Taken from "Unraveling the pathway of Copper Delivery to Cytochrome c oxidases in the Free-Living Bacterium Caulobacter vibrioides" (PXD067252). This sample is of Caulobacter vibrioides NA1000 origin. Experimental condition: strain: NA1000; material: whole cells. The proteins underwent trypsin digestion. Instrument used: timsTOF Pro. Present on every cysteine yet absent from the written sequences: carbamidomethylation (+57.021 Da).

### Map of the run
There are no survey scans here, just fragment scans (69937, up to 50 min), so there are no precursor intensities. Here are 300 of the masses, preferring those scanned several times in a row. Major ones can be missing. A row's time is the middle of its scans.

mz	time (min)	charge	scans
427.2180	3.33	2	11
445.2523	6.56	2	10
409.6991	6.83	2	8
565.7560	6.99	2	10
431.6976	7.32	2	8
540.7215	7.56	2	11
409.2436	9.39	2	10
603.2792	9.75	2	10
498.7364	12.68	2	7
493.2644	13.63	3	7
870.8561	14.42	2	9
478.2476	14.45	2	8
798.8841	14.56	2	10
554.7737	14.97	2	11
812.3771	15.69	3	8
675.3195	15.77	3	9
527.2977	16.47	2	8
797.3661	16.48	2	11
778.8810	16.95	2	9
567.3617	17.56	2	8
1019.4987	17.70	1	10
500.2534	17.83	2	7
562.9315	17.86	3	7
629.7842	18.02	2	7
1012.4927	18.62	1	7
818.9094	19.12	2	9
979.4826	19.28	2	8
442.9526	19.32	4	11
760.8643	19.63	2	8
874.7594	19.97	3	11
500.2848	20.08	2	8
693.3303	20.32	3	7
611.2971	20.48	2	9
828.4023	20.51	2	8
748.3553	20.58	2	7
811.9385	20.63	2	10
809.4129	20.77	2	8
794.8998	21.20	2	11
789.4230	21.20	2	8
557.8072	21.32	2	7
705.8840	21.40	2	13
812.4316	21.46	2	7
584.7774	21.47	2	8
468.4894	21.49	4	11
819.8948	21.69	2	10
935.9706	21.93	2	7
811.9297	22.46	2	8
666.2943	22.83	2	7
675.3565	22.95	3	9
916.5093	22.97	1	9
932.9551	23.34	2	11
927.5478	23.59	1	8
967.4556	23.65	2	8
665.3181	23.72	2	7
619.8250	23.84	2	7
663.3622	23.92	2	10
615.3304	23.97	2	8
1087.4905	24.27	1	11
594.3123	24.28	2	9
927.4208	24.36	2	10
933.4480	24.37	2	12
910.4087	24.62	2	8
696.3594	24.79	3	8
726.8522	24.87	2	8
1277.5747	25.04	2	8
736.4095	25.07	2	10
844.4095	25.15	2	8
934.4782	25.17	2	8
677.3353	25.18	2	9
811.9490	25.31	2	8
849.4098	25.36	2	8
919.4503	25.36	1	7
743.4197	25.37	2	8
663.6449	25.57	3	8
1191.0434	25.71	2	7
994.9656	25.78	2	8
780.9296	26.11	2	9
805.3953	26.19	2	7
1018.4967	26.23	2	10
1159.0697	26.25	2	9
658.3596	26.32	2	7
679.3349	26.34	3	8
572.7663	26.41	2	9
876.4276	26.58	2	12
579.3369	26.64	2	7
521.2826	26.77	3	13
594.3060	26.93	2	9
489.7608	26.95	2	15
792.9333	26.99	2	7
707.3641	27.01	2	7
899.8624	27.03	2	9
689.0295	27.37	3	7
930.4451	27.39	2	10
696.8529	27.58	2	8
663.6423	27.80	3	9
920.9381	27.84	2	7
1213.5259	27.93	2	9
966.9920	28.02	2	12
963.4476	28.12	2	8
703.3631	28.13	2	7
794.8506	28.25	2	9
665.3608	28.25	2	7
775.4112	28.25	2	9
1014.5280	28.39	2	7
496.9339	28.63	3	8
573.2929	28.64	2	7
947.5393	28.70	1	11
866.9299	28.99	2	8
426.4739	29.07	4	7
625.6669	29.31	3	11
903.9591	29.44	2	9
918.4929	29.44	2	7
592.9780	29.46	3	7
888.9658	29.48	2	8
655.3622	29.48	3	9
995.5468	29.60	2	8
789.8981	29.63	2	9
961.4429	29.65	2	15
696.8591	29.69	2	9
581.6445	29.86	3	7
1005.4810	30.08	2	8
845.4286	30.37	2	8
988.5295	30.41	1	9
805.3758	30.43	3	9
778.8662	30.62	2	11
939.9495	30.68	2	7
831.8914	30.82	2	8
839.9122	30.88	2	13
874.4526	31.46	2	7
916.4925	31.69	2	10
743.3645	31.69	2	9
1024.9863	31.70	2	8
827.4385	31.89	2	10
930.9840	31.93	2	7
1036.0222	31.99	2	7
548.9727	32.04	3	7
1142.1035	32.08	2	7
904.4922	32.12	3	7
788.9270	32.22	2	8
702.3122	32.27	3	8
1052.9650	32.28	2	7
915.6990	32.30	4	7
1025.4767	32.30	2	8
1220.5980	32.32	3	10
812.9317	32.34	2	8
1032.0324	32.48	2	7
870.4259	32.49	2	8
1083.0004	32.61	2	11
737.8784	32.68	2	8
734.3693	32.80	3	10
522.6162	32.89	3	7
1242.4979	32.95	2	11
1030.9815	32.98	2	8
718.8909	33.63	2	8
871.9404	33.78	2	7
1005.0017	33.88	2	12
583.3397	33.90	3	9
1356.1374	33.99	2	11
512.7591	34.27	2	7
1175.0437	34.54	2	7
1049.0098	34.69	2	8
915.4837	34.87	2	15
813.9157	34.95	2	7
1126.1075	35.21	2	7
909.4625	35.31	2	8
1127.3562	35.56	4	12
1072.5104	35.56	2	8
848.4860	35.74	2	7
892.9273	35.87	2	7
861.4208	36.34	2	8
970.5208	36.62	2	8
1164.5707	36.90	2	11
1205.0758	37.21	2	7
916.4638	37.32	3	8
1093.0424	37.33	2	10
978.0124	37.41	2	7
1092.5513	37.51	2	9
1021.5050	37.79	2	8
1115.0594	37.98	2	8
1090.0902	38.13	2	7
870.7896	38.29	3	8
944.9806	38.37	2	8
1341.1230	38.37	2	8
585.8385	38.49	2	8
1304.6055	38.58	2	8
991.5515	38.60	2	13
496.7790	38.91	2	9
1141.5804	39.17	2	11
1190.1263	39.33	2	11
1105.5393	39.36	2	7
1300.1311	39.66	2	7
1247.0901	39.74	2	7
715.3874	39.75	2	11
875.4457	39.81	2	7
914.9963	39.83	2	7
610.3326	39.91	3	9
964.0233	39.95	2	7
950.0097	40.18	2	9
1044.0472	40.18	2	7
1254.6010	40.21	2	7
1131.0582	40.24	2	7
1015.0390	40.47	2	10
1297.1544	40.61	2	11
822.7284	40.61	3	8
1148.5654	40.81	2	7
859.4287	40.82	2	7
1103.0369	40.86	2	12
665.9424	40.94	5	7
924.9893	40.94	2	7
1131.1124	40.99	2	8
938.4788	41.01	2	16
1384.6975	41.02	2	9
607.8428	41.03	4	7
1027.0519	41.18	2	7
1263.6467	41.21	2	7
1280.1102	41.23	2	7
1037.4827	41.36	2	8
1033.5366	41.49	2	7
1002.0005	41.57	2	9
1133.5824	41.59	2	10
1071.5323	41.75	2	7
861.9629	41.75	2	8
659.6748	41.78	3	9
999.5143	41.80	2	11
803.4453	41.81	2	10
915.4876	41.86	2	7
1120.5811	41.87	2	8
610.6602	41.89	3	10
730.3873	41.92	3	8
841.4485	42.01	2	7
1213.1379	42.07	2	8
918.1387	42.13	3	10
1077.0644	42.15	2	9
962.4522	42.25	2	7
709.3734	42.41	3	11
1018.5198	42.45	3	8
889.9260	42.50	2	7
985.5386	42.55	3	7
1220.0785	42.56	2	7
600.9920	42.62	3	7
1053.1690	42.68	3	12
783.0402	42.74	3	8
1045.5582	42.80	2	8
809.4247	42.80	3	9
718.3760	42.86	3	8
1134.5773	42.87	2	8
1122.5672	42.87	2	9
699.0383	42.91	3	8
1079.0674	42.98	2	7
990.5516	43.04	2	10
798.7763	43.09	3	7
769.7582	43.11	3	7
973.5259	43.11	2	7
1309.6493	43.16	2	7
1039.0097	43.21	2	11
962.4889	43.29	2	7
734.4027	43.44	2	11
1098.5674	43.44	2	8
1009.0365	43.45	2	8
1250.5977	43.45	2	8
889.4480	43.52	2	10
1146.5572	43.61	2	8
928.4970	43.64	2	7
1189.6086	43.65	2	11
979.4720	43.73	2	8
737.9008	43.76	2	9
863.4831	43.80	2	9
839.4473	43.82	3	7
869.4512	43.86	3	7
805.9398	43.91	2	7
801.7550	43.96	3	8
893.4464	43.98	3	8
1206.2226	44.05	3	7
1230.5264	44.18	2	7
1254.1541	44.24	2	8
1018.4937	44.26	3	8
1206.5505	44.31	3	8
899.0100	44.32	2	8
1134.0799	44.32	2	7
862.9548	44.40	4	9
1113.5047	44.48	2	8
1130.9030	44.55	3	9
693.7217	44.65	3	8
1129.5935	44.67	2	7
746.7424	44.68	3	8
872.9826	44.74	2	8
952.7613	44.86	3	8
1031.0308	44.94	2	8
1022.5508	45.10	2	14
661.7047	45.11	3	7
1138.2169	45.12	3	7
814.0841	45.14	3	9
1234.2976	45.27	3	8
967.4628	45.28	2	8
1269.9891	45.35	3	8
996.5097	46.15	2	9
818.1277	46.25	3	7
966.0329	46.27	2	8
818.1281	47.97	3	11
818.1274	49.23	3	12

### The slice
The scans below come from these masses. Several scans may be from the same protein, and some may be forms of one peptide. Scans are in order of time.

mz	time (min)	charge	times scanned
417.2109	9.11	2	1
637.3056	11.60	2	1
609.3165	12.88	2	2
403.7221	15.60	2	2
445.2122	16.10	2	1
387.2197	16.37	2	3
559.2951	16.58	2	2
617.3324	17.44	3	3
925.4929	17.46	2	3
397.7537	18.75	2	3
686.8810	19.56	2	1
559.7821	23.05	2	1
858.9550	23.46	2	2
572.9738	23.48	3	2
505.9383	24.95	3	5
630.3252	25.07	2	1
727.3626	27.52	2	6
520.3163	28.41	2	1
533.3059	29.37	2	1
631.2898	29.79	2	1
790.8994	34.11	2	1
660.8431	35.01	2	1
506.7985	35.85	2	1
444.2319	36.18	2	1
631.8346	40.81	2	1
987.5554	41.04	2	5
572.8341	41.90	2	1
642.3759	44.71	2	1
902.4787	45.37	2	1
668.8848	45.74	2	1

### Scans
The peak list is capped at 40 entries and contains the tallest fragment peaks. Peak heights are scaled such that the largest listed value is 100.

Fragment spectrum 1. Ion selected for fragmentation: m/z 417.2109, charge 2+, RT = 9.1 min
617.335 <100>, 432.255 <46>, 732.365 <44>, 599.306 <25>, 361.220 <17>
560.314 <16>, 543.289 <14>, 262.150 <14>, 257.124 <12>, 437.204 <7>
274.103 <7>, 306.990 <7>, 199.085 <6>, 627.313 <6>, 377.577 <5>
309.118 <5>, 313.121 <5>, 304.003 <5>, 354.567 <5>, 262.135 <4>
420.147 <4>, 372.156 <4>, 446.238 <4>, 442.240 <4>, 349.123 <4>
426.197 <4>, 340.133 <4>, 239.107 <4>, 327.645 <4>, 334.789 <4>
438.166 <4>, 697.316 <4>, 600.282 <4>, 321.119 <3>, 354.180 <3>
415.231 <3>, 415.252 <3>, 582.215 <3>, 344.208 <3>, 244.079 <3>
What it could be:
* TDGQAVSR [99%]
Protein: Periplasmic multidrug efflux lipoprotein (CCNA_01261, A0A0H3C6X3)
Peak assignments: 617.34 -> y6 | 432.26 -> y4 | 732.37 -> y7 | 361.22 -> y3 | 560.31 -> y5 | 543.29 -> y5-NH3 | 262.15 -> y2 | 257.12 -> internal GQA | 274.10 -> b3 | 415.23 -> y4-NH3

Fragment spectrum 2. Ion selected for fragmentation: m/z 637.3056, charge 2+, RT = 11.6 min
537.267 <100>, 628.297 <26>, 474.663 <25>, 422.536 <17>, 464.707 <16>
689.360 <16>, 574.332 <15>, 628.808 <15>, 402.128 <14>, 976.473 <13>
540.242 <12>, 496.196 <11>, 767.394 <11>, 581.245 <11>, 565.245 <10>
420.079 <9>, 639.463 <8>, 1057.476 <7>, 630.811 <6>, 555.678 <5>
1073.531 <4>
What it could be:
* EAPSAEDREAAK [90%]
Protein: DUF2059 domain-containing protein (CCNA_02944, A0A0H3CB21)
Peak assignments: 537.27 -> y10++ | 628.30 -> precursor-H2O++ | 689.36 -> y6 | 574.33 -> y5 | 976.47 -> y9 | 1073.53 -> y10

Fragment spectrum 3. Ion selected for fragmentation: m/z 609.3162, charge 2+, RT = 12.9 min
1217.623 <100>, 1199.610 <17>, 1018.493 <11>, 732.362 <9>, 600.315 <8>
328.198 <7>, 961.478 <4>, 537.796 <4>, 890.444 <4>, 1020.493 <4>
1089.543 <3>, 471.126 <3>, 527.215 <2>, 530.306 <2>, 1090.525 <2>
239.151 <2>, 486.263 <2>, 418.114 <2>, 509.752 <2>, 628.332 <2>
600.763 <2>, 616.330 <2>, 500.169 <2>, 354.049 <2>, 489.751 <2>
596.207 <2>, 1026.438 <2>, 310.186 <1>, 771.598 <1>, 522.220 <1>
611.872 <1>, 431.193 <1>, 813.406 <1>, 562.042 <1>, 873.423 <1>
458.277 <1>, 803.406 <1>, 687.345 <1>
What it could be:
* KAGASASDLNQR [99%]
Protein: DUF2059 domain-containing protein (CCNA_02944, A0A0H3CB21)
Peak assignments: 1217.62 -> precursor | 1018.49 -> y10 | 732.36 -> y6 | 600.32 -> precursor-H2O++ | 328.20 -> b4 | 961.48 -> y9 | 890.44 -> y8 | 1089.54 -> y11 | 530.31 -> y4 | 239.15 -> b3-H2O | 486.26 -> b6 | 509.75 -> y10++ | 310.19 -> b4-H2O | 873.42 -> y8-NH3 | 458.28 -> a6 | 803.41 -> y7

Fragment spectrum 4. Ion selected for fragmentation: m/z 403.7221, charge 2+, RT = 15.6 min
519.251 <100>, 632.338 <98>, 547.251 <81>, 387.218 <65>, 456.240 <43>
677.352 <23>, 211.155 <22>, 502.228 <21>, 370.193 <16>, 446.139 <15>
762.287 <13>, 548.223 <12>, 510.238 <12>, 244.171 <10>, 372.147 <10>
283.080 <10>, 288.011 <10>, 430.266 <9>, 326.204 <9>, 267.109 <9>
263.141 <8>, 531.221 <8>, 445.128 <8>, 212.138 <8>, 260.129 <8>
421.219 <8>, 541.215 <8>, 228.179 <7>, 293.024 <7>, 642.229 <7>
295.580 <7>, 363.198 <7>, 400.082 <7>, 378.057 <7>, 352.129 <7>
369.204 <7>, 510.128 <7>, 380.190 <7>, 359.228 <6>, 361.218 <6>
What it could be: no peptide assigned

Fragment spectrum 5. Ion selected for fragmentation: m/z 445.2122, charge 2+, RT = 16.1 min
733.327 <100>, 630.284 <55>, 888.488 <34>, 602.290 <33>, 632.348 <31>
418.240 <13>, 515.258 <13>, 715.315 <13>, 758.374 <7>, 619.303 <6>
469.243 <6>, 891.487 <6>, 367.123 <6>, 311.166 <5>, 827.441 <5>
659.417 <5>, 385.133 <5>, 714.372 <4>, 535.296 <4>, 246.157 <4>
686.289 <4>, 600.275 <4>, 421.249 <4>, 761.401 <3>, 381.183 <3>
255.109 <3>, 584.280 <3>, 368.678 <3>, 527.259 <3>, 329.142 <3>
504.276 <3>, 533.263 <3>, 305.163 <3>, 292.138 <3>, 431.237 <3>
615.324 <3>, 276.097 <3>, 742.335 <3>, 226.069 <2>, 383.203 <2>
What it could be: unidentified

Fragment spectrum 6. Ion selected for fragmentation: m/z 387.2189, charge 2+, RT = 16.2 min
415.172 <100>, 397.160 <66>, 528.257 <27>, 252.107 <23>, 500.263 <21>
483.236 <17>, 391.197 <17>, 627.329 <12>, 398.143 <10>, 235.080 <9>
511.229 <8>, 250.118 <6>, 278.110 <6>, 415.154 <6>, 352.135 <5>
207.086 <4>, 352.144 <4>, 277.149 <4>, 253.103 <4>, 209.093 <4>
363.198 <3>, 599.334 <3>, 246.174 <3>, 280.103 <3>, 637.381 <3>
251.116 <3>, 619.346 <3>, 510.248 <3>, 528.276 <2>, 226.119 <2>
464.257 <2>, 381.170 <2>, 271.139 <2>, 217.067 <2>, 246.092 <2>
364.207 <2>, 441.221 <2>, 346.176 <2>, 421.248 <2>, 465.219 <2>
What it could be: no confident match

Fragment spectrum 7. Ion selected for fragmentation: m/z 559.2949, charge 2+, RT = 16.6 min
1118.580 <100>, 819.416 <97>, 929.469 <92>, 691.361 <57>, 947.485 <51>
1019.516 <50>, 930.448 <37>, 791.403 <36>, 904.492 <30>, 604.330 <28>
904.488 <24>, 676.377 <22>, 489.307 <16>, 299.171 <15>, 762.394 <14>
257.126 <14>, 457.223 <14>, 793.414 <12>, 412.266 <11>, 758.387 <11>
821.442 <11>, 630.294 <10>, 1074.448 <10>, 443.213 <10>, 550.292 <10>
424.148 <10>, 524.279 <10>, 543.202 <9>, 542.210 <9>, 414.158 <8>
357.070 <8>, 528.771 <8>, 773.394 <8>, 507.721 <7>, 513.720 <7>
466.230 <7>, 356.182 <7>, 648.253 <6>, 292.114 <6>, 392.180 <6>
What it could be:
* AVQGASDTQLK [99%]
Protein: Membrane fusion protein (MFP) family protein (rsaE, A0A0H3C6E1)
Peak assignments: 819.42 -> y8 | 929.47 -> y9-H2O | 691.36 -> y6 | 947.49 -> y9 | 930.45 -> y9-NH3 | 604.33 -> y5 | 489.31 -> y4 | 299.17 -> b3 | 762.39 -> y7 | 257.13 -> internal QGA | 550.29 -> precursor-H2O++
Likely interfering peptide: VDIDYTHKK, charge 2, m/z 559.79; its peaks: 412.27 -> y3 | 443.21 -> b4 | 676.38 -> y5 | 791.40 -> y6 | 904.49 -> y7 | 1019.52 -> y8

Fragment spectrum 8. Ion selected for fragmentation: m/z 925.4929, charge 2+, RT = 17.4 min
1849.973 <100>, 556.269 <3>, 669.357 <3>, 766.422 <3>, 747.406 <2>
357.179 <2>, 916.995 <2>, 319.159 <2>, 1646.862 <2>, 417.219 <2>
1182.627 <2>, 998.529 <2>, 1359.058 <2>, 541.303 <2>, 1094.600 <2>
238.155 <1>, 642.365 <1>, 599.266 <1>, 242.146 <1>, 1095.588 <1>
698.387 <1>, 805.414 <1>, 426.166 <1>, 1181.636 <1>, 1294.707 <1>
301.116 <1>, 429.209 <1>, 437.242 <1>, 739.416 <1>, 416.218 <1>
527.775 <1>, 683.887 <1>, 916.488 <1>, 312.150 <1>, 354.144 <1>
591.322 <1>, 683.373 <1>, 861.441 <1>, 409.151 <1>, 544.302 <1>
What it could be:
* IQDGAAISGGKPGGPKPDGK [99%]
Protein: Periplasmic multidrug efflux lipoprotein (CCNA_01261, A0A0H3C6X3)
Peak assignments: 1849.97 -> precursor | 556.27 -> b6 | 669.36 -> b7 | 766.42 -> b17++ | 747.41 -> y17++ | 357.18 -> b3 | 917.00 -> precursor-NH3++ | 319.16 -> y3 | 1646.86 -> b18 | 998.53 -> b11 | 1094.60 -> y12 | 242.15 -> b2 | 1095.59 -> b12 | 698.39 -> y7 | 1181.64 -> y13 | 1294.71 -> y14 | 301.12 -> internal QDG | 416.22 -> y4 | 916.49 -> precursor-H2O++ | 591.32 -> y13++ | 683.37 -> y15++ | 544.30 -> y5

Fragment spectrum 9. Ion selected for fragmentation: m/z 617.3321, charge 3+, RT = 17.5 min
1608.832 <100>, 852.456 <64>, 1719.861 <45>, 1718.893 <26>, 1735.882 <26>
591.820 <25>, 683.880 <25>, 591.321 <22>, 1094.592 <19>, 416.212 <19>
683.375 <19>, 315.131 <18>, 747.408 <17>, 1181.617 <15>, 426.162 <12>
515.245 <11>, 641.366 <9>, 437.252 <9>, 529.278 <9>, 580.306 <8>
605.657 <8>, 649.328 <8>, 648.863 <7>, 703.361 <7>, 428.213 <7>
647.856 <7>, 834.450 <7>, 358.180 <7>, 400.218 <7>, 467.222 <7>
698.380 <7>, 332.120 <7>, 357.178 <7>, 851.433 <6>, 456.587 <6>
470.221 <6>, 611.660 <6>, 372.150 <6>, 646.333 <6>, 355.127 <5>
Same neutral mass as scan 8, at another charge and at about the same time. Shared peaks include scan 8's b3, y4, y7, y12, y13, y13++, y15++ and y17++.
What it could be:
* IQDGAAISGGKPGGPKPDGK [99%]
Protein: Periplasmic multidrug efflux lipoprotein (CCNA_01261, A0A0H3C6X3)
Peak assignments: 1608.83 -> y18 | 852.46 -> y9 | 1719.86 -> y19-NH3 | 1718.89 -> y19-H2O | 591.82 -> y13++ isotope | 683.88 -> y15++ isotope | 591.32 -> y13++ | 1094.59 -> y12 | 416.21 -> y4 | 683.38 -> y15++ | 315.13 -> internal DGAA | 747.41 -> y17++ | 1181.62 -> y13 | 641.37 -> y6 | 437.25 -> internal PGGPK | 647.86 -> y14++ | 834.45 -> y9-H2O | 467.22 -> b5-H2O | 698.38 -> y7 | 357.18 -> b3 | 611.66 -> precursor-NH3+++ | 372.15 -> internal QDGA

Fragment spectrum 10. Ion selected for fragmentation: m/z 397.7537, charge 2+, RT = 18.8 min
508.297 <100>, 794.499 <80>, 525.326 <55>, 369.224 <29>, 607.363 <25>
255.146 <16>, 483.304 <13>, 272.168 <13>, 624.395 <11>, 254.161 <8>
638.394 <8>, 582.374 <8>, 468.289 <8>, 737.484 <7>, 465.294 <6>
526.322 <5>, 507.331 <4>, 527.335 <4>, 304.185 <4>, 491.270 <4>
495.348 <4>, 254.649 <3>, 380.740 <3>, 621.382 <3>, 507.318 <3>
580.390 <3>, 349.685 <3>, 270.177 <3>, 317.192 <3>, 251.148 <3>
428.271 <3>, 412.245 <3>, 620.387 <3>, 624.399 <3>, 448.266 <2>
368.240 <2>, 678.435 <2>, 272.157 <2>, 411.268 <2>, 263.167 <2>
What it could be:
* GLVPRPR [99%]
Protein: Membrane fusion protein (MFP) family protein (rsaE, A0A0H3C6E1)
Peak assignments: 508.30 -> y4-NH3 | 794.50 -> precursor | 525.33 -> y4 | 607.36 -> y5-NH3 | 255.15 -> y2-NH3 | 272.17 -> y2 | 624.40 -> y5 | 254.16 -> y2-H2O | 737.48 -> y6 | 304.19 -> y5-NH3++ | 254.65 -> y4-NH3++ | 507.32 -> y4-H2O | 270.18 -> b3 | 428.27 -> y3 | 620.39 -> b6 | 263.17 -> y4++

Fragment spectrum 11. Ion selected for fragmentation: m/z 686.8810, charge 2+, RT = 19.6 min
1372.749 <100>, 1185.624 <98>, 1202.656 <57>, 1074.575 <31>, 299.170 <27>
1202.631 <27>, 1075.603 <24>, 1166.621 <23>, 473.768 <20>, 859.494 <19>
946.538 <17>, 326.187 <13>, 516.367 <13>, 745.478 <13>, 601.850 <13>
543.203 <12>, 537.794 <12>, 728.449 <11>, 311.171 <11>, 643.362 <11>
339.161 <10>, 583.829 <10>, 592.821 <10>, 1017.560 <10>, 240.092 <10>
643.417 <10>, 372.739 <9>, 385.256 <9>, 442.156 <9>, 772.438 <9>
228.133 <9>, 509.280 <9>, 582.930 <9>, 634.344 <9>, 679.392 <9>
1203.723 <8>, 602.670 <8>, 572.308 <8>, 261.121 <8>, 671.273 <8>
Compared with scan 7, this peptide measures about 255.17 Da heavier. Recurring here: that scan's b3. Shifted by that mass: scan 7's y5 to 859.49 (y7 here), y6 to 946.54 (y8 here), y7 to 1017.56 (y9 here), y8 to 1074.58 (y10 here), y9 to 1202.66 (y11 here).
What it could be:
* AVQGASDTQLKVR [99%]
Protein: Membrane fusion protein (MFP) family protein (rsaE, A0A0H3C6E1)
Peak assignments: 1372.75 -> precursor | 1185.62 -> y11-NH3 | 1202.66 -> y11 | 1074.58 -> y10 | 299.17 -> b3 | 473.77 -> y8++ | 859.49 -> y7 | 946.54 -> y8 | 537.79 -> y10++ | 339.16 -> b4-NH3 | 592.82 -> y11-H2O++ | 1017.56 -> y9 | 643.42 -> y5 | 372.74 -> y6++ | 385.26 -> y3-NH3 | 228.13 -> internal VQ | 509.28 -> y9++

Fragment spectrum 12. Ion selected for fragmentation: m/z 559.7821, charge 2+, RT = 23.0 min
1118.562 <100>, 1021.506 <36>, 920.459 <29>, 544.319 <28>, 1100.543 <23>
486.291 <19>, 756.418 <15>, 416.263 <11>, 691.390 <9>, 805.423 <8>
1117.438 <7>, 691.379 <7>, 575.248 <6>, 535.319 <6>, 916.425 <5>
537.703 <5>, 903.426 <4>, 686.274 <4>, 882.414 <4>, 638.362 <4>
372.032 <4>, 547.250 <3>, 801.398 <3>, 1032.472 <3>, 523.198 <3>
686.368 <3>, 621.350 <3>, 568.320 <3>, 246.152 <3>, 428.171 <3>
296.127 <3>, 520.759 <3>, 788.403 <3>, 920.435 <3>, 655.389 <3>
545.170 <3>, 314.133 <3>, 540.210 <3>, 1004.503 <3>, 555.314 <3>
What it could be:
* PTDNFQAVAR [99%]
Protein: Membrane fusion protein (MFP) family protein (rsaE, A0A0H3C6E1)
Peak assignments: 1118.56 -> precursor | 1021.51 -> y9 | 920.46 -> y8 | 544.32 -> y5 | 416.26 -> y4 | 691.39 -> y6 | 805.42 -> y7 | 575.25 -> b5 | 903.43 -> y8-NH3 | 686.27 -> b6-NH3 | 547.25 -> a5 | 246.15 -> y2 | 428.17 -> b4 | 296.13 -> b3-H2O | 788.40 -> y7-NH3 | 314.13 -> b3

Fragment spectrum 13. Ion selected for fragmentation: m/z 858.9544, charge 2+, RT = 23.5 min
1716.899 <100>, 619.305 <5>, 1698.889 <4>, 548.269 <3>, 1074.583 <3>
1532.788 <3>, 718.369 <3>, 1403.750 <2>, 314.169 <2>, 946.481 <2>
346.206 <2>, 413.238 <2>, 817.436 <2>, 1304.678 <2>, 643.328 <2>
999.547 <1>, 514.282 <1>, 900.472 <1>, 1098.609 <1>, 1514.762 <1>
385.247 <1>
What it could be:
* LAEVTEKEVVASDAQK [99%]
Protein: Membrane fusion protein (MFP) family protein (rsaE, A0A0H3C6E1)
Peak assignments: 1716.90 -> precursor | 619.31 -> y6 | 548.27 -> y5 | 1074.58 -> y10 | 1532.79 -> y14 | 718.37 -> y7 | 1403.75 -> y13 | 314.17 -> b3 | 946.48 -> y9 | 346.21 -> y3 | 413.24 -> b4 | 817.44 -> y8 | 1304.68 -> y12 | 643.33 -> b6 | 999.55 -> b9 | 514.28 -> b5 | 900.47 -> b8 | 1098.61 -> b10 | 1514.76 -> y14-H2O | 385.25 -> a4

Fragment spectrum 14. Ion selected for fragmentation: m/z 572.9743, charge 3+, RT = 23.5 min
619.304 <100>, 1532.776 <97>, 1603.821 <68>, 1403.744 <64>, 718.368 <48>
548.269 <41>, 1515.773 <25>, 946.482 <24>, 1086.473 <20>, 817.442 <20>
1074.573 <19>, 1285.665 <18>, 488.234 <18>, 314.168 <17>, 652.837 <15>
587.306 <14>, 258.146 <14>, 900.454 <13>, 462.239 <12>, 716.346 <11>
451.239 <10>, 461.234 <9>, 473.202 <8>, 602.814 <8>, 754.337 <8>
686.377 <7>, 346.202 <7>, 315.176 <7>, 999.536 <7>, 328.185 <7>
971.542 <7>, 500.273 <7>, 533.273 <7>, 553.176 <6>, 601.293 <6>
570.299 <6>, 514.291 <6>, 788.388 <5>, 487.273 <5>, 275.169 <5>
The same neutral mass as scan 13, at another charge and at about the same time. Shared peaks include that scan's y5, y6, y7, y8, y9, y10, y13 and y14.
What it could be:
* LAEVTEKEVVASDAQK [99%]
Protein: Membrane fusion protein (MFP) family protein (rsaE, A0A0H3C6E1)
Peak assignments: 619.30 -> y6 | 1532.78 -> y14 | 1603.82 -> y15 | 1403.74 -> y13 | 718.37 -> y7 | 548.27 -> y5 | 1515.77 -> y14-NH3 | 946.48 -> y9 | 817.44 -> y8 | 1074.57 -> y10 | 488.23 -> internal TEKE | 314.17 -> b3 | 652.84 -> y12++ | 258.15 -> y2-NH3 | 900.45 -> b8 | 461.23 -> y4 | 346.20 -> y3 | 999.54 -> b9 | 328.19 -> internal EVV | 971.54 -> a9 | 500.27 -> b9++ | 601.29 -> y6-H2O | 514.29 -> b5 | 275.17 -> y2

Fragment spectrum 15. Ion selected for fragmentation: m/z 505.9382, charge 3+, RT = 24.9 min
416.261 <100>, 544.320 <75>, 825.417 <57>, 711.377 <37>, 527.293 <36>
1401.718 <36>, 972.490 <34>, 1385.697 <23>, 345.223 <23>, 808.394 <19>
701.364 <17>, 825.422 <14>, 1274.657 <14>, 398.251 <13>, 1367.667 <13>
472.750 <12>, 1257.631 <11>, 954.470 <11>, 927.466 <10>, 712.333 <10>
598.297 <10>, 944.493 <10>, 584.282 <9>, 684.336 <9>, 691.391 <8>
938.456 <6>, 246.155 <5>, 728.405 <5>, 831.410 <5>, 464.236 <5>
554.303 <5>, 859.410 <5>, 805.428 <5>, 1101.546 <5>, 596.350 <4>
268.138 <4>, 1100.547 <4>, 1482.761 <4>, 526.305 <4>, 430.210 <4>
Against scan 12, the neutral mass is about 397.24 Da heavier. Recurring here: that scan's y2, y4, y5, y6 and y7. Moved by the same mass: that scan's b3 to 711.38 (b6 here), b4 to 825.42 (b7 here), b5 to 972.49 (b8 here).
What it could be:
* IQRPTDNFQAVAR [99%]
Protein: Membrane fusion protein (MFP) family protein (rsaE, A0A0H3C6E1)
Peak assignments: 416.26 -> y4 | 544.32 -> y5 | 711.38 -> b6 | 527.29 -> y5-NH3 | 972.49 -> b8 | 1385.70 -> y12-NH3 | 345.22 -> y3 | 808.39 -> b7-NH3 | 825.42 -> b7 | 1274.66 -> y11 | 398.25 -> b3 | 1257.63 -> y11-NH3 | 954.47 -> b8-H2O | 944.49 -> a8 | 691.39 -> y6 | 246.16 -> y2 | 805.43 -> y7 | 1101.55 -> b9 isotope | 596.35 -> b5 | 1100.55 -> b9

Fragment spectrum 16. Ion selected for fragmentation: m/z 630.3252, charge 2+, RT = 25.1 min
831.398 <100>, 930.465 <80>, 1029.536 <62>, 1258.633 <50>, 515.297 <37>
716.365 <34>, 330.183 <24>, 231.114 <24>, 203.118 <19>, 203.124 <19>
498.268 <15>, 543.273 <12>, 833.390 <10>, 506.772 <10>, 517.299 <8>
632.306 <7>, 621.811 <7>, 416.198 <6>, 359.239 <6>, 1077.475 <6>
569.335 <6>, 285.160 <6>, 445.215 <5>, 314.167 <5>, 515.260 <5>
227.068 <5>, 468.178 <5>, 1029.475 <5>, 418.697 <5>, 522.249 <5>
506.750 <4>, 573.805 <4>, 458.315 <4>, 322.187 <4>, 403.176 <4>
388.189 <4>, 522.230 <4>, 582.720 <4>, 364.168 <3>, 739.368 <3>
What it could be:
* VMVVDSNPATAR [90%]
Protein: Two-component receiver protein CleD (cleD, A0A0H3CCM2)
Peak assignments: 831.40 -> y8 | 930.47 -> y9 | 1029.54 -> y10 | 515.30 -> y5 | 716.37 -> y7 | 330.18 -> b3 | 231.11 -> b2 | 203.12 -> a2 | 498.27 -> y5-NH3 | 621.81 -> precursor-NH3++ | 416.20 -> y8++ | 314.17 -> internal VVD | 515.26 -> y10++ | 506.75 -> y10-NH3++

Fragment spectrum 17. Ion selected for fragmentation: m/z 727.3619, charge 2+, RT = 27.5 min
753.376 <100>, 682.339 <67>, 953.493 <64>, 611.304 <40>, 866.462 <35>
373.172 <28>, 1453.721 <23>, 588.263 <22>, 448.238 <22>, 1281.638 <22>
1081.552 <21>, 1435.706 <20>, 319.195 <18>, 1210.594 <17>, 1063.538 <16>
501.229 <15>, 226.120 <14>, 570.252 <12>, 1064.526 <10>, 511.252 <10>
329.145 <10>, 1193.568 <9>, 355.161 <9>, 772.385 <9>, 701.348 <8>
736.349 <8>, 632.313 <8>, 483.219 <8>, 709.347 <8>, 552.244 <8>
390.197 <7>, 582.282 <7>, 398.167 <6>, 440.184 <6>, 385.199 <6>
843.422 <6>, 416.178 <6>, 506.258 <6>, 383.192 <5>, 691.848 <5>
What it could be:
* ATAEQSLAAYETAK [99%]
Protein: Periplasmic multidrug efflux lipoprotein (CCNA_01261, A0A0H3C6X3)
Peak assignments: 753.38 -> y7 | 682.34 -> y6 | 953.49 -> y9 | 611.30 -> y5 | 866.46 -> y8 | 373.17 -> b4 | 1453.72 -> precursor | 588.26 -> b6 | 448.24 -> y4 | 1281.64 -> y12 | 1081.55 -> y10 | 319.20 -> y3 | 1210.59 -> y11 | 1063.54 -> y10-H2O | 501.23 -> b5 | 226.12 -> b3-H2O | 570.25 -> b6-H2O | 1064.53 -> y10-NH3 | 329.15 -> internal AEQ | 1193.57 -> y11-NH3 | 355.16 -> b4-H2O | 772.39 -> b8 | 701.35 -> b7 | 736.35 -> y7-NH3 | 632.31 -> y12-H2O++ | 483.22 -> b5-H2O | 843.42 -> b9 | 416.18 -> internal AEQS | 691.85 -> y13++

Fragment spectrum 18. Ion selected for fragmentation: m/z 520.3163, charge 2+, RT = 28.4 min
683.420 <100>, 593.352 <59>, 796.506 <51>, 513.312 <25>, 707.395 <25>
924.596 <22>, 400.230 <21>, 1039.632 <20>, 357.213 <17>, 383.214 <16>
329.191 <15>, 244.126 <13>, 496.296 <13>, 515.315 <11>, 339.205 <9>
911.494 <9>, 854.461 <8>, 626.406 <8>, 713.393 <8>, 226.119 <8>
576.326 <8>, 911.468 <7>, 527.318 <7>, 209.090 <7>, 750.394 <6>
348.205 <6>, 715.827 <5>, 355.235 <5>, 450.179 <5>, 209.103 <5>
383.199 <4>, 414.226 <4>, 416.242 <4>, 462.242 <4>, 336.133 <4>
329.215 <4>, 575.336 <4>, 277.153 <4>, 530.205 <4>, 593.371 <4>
What it could be:
* DKIGLLAPGR [99%]
Protein: 5-formyltetrahydrofolate cyclo-ligase (CCNA_03354, A0A0H3CBD3)
Peak assignments: 683.42 -> y7 | 796.51 -> y8 | 513.31 -> y5 | 924.60 -> y9 | 400.23 -> y4 | 1039.63 -> precursor | 357.21 -> b3 | 329.19 -> y3 | 244.13 -> b2 | 339.21 -> b3-H2O | 626.41 -> y6 | 226.12 -> b2-H2O | 527.32 -> b5 | 355.24 -> internal GLLA | 383.20 -> y4-NH3 | 329.22 -> a3

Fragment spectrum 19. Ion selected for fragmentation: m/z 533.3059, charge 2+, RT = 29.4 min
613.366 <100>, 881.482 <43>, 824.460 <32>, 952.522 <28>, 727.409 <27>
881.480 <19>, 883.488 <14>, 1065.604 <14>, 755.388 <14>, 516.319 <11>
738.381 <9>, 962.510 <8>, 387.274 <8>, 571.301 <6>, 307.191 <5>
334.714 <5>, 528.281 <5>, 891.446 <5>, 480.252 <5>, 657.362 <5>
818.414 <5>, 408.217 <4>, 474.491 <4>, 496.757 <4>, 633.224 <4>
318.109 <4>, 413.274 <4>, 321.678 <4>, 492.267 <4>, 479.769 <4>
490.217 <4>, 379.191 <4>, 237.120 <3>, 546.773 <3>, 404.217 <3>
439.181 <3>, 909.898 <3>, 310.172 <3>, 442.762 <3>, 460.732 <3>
What it could be:
* LAGPNPEVLR [99%]
Protein: Type IV secretory pathway, VirB6 channel protein (CCNA_02502, A0A0H3CAU1)
Peak assignments: 613.37 -> y5 | 881.48 -> y8 | 824.46 -> y7 | 952.52 -> y9 | 727.41 -> y6 | 1065.60 -> precursor | 516.32 -> y4 | 387.27 -> y3 | 307.19 -> y5++ | 404.22 -> y7-NH3++

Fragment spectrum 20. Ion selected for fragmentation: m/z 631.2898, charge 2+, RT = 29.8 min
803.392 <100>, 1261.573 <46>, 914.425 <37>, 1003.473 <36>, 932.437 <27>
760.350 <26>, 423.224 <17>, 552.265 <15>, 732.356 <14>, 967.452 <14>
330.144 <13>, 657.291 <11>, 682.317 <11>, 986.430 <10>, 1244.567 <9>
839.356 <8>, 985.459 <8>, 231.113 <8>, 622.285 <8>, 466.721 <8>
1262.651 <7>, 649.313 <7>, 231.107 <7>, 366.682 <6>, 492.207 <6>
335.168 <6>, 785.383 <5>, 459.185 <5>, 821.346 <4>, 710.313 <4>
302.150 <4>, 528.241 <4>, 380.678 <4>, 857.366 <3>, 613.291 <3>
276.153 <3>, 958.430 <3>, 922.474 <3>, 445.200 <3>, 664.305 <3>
What it could be: none found

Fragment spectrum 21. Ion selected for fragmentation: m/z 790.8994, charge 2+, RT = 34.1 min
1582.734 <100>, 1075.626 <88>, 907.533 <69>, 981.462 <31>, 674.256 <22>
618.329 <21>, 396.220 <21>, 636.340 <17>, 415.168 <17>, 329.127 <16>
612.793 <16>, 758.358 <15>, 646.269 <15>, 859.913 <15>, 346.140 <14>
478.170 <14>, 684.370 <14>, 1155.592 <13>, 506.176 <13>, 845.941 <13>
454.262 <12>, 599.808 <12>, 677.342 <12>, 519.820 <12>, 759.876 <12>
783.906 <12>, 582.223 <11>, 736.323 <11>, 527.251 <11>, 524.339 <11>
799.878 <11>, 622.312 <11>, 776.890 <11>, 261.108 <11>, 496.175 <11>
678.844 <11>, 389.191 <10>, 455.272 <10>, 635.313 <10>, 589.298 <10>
What it could be:
* MDVCPAPPPTAGVIR [60%]
Protein: Type IV secretory pathway, VirB6 channel protein (CCNA_02502, A0A0H3CAU1), if the peptide is right
Peak assignments: 1075.63 -> y11 | 907.53 -> y9 | 674.26 -> b6 | 618.33 -> y12++ | 329.13 -> internal CPA | 646.27 -> a6 | 346.14 -> b3 | 506.18 -> b4

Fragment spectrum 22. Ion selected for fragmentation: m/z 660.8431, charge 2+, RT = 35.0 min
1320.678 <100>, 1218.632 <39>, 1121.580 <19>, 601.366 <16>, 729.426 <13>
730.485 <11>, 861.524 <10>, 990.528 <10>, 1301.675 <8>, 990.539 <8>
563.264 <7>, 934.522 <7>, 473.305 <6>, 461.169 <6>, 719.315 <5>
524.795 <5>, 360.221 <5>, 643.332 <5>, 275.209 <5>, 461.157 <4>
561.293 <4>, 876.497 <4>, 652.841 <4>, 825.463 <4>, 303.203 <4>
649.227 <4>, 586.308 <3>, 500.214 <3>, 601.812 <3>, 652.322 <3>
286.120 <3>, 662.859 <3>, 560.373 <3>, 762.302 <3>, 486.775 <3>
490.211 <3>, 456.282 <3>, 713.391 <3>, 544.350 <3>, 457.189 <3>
What it could be: no reliable match
Several fragments fit a peptide of similar m/z: TPMGGFQGALGGVK, charge 2, m/z 660.34; its peaks: 303.20 -> y3 | 360.22 -> y4 | 473.31 -> y5 | 601.37 -> y7 | 719.32 -> b7 | 729.43 -> y8 | 876.50 -> y9 | 990.54 -> y11 | 1121.58 -> y12 | 1218.63 -> y13

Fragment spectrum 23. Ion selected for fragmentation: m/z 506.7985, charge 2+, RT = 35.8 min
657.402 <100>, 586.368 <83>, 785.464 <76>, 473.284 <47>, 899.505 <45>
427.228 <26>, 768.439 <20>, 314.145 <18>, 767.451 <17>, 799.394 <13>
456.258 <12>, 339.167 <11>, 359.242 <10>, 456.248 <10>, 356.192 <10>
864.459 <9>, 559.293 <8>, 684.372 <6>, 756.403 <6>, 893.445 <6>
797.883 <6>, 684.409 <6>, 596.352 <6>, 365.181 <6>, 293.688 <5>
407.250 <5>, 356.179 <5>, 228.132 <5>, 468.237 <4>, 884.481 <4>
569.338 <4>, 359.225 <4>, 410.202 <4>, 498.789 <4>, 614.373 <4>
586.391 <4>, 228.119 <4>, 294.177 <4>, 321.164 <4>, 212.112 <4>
What it could be:
* INQAINALR [99%]
Protein: Cystine-binding protein (CCNA_01508, A0A0H3C890)
Peak assignments: 657.40 -> y6 | 586.37 -> y5 | 785.46 -> y7 | 473.28 -> y4 | 899.51 -> y8 | 427.23 -> b4 | 768.44 -> y7-NH3 | 314.15 -> internal NQA | 456.26 -> y4-NH3 | 339.17 -> b3-NH3 | 359.24 -> y3 | 356.19 -> b3 | 293.69 -> y5++ | 228.13 -> b2 | 569.34 -> y5-NH3 | 410.20 -> b4-NH3

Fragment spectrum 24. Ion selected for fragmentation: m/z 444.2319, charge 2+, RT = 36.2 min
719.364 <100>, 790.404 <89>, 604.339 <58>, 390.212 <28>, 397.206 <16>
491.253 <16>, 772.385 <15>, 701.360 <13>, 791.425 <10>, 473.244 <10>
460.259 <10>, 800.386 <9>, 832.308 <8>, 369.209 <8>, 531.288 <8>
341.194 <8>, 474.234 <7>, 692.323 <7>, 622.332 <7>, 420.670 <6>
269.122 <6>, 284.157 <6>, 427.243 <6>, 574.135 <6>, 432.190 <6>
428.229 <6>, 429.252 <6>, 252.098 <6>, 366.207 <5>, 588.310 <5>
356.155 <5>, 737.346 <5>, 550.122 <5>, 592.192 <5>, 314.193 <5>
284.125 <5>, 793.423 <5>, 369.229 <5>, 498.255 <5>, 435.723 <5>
What it could be:
* PADLTSQR [99%]
Protein: Membrane fusion protein (MFP) family protein (rsaE, A0A0H3C6E1)
Peak assignments: 719.36 -> y6 | 790.40 -> y7 | 604.34 -> y5 | 390.21 -> y3 | 397.21 -> b4 | 491.25 -> y4 | 772.39 -> y7-H2O | 701.36 -> y6-H2O | 473.24 -> y4-H2O | 474.23 -> y4-NH3 | 284.13 -> b3 | 498.26 -> b5 | 435.72 -> precursor-NH3++

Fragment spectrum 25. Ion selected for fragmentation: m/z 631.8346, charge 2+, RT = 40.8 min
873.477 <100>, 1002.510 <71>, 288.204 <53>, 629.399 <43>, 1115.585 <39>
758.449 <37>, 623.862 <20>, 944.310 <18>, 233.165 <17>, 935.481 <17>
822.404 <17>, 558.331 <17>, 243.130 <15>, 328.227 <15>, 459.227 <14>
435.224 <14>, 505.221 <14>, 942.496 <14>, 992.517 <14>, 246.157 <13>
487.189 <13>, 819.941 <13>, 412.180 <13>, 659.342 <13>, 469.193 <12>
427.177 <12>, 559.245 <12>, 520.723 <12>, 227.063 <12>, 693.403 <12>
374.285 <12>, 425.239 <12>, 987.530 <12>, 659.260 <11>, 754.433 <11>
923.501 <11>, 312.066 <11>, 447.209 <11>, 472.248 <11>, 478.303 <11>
What it could be:
* FIEDELIDLR [99%]
Protein: Membrane fusion protein (MFP) family protein (rsaE, A0A0H3C6E1)
Peak assignments: 873.48 -> y7 | 1002.51 -> y8 | 288.20 -> y2 | 629.40 -> y5 | 1115.59 -> y9 | 758.45 -> y6 | 233.17 -> a2 | 505.22 -> b4

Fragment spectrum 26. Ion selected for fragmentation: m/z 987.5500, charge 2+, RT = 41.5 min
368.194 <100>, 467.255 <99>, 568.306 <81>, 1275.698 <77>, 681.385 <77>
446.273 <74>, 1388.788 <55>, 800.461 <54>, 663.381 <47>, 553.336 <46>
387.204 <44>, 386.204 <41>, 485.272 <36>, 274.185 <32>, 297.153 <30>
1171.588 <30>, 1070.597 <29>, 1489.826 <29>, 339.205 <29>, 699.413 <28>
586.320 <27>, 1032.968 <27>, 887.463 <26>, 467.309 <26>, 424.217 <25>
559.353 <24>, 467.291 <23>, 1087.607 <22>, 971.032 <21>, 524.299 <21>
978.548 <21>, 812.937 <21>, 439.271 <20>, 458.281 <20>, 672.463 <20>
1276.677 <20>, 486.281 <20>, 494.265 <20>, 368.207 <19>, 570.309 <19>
What it could be:
* GLQSVTITSNTAELITAVR [99%]
Protein: Periplasmic multidrug efflux lipoprotein (CCNA_01261, A0A0H3C6X3)
Peak assignments: 368.19 -> b4-H2O | 467.26 -> b5-H2O | 568.31 -> b6-H2O | 1275.70 -> y12 | 681.39 -> b7-H2O | 446.27 -> y4 | 1388.79 -> y13 | 800.46 -> b8 | 386.20 -> b4 | 485.27 -> b5 | 274.19 -> y2 | 1070.60 -> y10-NH3 | 1489.83 -> y14 | 699.41 -> b7 | 586.32 -> b6 | 559.35 -> y5 | 1087.61 -> y10 | 978.55 -> precursor-H2O++

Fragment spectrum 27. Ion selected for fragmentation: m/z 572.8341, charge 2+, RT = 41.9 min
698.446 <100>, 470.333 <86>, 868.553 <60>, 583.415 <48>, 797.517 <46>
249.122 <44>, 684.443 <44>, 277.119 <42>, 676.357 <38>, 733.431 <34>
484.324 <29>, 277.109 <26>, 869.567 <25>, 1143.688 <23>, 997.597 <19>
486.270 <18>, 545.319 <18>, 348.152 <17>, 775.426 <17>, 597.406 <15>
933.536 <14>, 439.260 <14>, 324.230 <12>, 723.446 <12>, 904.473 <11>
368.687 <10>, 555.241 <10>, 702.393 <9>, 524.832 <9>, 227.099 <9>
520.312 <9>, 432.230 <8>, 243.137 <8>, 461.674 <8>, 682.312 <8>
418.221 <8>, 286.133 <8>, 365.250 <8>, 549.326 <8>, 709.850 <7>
What it could be: unknown

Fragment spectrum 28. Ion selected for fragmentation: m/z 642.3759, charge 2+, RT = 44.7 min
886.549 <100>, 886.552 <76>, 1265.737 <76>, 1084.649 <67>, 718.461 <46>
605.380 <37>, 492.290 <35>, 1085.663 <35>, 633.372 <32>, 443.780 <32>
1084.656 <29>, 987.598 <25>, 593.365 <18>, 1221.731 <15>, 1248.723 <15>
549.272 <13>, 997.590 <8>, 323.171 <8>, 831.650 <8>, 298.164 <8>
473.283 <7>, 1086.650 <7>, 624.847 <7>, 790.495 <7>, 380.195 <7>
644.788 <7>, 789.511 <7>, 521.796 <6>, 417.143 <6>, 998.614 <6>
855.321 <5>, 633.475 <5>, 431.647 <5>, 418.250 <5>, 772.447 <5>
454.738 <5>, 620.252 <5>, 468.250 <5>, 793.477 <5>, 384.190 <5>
What it could be:
* QAPTPALLGFLR [99%]
Protein: DUF2059 domain-containing protein (CCNA_02944, A0A0H3CB21)
Peak assignments: 886.55 -> y8 | 1084.65 -> y10 | 718.46 -> y6 | 605.38 -> y5 | 492.29 -> y4 | 633.37 -> precursor-H2O++ | 443.78 -> y8++ | 987.60 -> y9 | 593.37 -> internal PTPALL | 549.27 -> b6-NH3 | 380.20 -> b4-H2O | 418.25 -> y3-NH3

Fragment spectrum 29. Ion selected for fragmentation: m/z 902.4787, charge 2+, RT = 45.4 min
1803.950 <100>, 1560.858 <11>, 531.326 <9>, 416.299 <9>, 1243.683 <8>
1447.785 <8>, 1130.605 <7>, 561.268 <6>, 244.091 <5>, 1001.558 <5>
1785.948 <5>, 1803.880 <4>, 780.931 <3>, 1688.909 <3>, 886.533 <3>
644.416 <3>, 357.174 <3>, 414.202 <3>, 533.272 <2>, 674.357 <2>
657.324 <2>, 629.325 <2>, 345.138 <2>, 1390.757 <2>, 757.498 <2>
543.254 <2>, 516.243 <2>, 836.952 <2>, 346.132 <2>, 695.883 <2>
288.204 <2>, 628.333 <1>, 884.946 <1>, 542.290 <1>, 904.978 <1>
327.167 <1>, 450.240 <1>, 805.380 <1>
What it could be:
* DQLGFIEDELIDLRK [99%]
Protein: Membrane fusion protein (MFP) family protein (rsaE, A0A0H3C6E1)
Peak assignments: 1803.95 -> precursor | 1560.86 -> y13 | 531.33 -> y4 | 416.30 -> y3 | 1243.68 -> y10 | 1447.79 -> y12 | 1130.61 -> y9 | 561.27 -> b5 | 244.09 -> b2 | 1001.56 -> y8 | 780.93 -> y13++ | 1688.91 -> y14 | 886.53 -> y7 | 644.42 -> y5 | 357.17 -> b3 | 414.20 -> b4 | 533.27 -> a5 | 674.36 -> b6 | 657.32 -> b6-NH3 | 1390.76 -> y11 | 757.50 -> y6 | 543.25 -> b5-H2O | 695.88 -> y11++

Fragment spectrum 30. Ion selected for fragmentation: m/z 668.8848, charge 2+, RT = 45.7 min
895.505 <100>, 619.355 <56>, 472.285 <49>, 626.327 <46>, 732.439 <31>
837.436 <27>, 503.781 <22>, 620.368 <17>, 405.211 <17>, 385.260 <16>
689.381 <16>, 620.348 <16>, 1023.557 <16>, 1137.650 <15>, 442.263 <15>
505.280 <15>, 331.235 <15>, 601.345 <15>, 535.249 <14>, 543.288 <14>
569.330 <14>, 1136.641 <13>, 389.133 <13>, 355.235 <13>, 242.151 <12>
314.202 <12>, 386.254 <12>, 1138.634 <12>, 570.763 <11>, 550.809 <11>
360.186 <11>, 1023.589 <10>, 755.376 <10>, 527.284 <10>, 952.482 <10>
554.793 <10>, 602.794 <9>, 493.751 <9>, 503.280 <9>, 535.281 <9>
What it could be:
* TVLQYLFSPLR [99%]
Protein: Membrane fusion protein (MFP) family protein (rsaE, A0A0H3C6E1)
Peak assignments: 895.51 -> y7 | 619.36 -> y5 | 472.29 -> y4 | 732.44 -> y6 | 405.21 -> internal LQY | 385.26 -> y3 | 1023.56 -> y8 | 1137.65 -> y9 isotope | 442.26 -> b4 | 601.35 -> y5-H2O | 1136.64 -> y9 | 242.15 -> internal LQ | 314.20 -> b3 | 503.28 -> y8-H2O++

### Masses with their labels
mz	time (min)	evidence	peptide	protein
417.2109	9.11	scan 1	TDGQAVSR	Periplasmic multidrug efflux lipoprotein (A0A0H3C6X3)
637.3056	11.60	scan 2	EAPSAEDREAAK	DUF2059 domain-containing protein (A0A0H3CB21)
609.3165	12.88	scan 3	KAGASASDLNQR	DUF2059 domain-containing protein (A0A0H3CB21)
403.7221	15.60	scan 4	unknown	-
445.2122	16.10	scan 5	unknown	-
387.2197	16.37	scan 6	unknown	-
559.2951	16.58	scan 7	AVQGASDTQLK	rsaE
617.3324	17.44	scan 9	IQDGAAISGGKPGGPKPDGK	Periplasmic multidrug efflux lipoprotein (A0A0H3C6X3)
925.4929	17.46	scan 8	IQDGAAISGGKPGGPKPDGK	Periplasmic multidrug efflux lipoprotein (A0A0H3C6X3)
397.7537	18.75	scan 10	GLVPRPR	rsaE
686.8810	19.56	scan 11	AVQGASDTQLKVR	rsaE
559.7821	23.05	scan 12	PTDNFQAVAR	rsaE
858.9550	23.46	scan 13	LAEVTEKEVVASDAQK	rsaE
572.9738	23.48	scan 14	LAEVTEKEVVASDAQK	rsaE
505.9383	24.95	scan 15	IQRPTDNFQAVAR	rsaE
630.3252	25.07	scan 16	VMVVDSNPATAR	cleD
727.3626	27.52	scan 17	ATAEQSLAAYETAK	Periplasmic multidrug efflux lipoprotein (A0A0H3C6X3)
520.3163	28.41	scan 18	DKIGLLAPGR	5-formyltetrahydrofolate cyclo-ligase (A0A0H3CBD3)
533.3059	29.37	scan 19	LAGPNPEVLR	Type IV secretory pathway, VirB6 channel protein (A0A0H3CAU1)
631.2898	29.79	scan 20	unknown	-
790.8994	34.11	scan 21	MDVCPAPPPTAGVIR (uncertain)	Type IV secretory pathway, VirB6 channel protein (A0A0H3CAU1), if the peptide is right
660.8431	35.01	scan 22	unknown	-
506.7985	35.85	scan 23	INQAINALR	Cystine-binding protein (A0A0H3C890)
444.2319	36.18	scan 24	PADLTSQR	rsaE
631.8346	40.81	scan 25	FIEDELIDLR	rsaE
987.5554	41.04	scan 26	GLQSVTITSNTAELITAVR	Periplasmic multidrug efflux lipoprotein (A0A0H3C6X3)
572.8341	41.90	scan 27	unknown	-
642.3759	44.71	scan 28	QAPTPALLGFLR	DUF2059 domain-containing protein (A0A0H3CB21)
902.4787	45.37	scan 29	DQLGFIEDELIDLRK	rsaE
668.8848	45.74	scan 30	TVLQYLFSPLR	rsaE

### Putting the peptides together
- Scans 1, 8, 9, 17 and 26: 4 peptides of Periplasmic multidrug efflux lipoprotein (CCNA_01261, A0A0H3C6X3). These scans cover residues 66-84, 86-93, 138-151 and 344-363 of its 371 residues.
- Scans 2, 3 and 28: 3 peptides of DUF2059 domain-containing protein (CCNA_02944, A0A0H3CB21). These scans cover residues 77-88, 106-117 and 181-192 of its 246 residues.
- Scans 7, 10, 11, 12, 13, 14, 15, 24, 25, 29 and 30: 10 peptides of Membrane fusion protein (MFP) family protein (rsaE, A0A0H3C6E1). These scans cover residues 6-18, 126-133, 186-200, 205-211, 236-248, 269-284 and 416-426 of its 436 residues.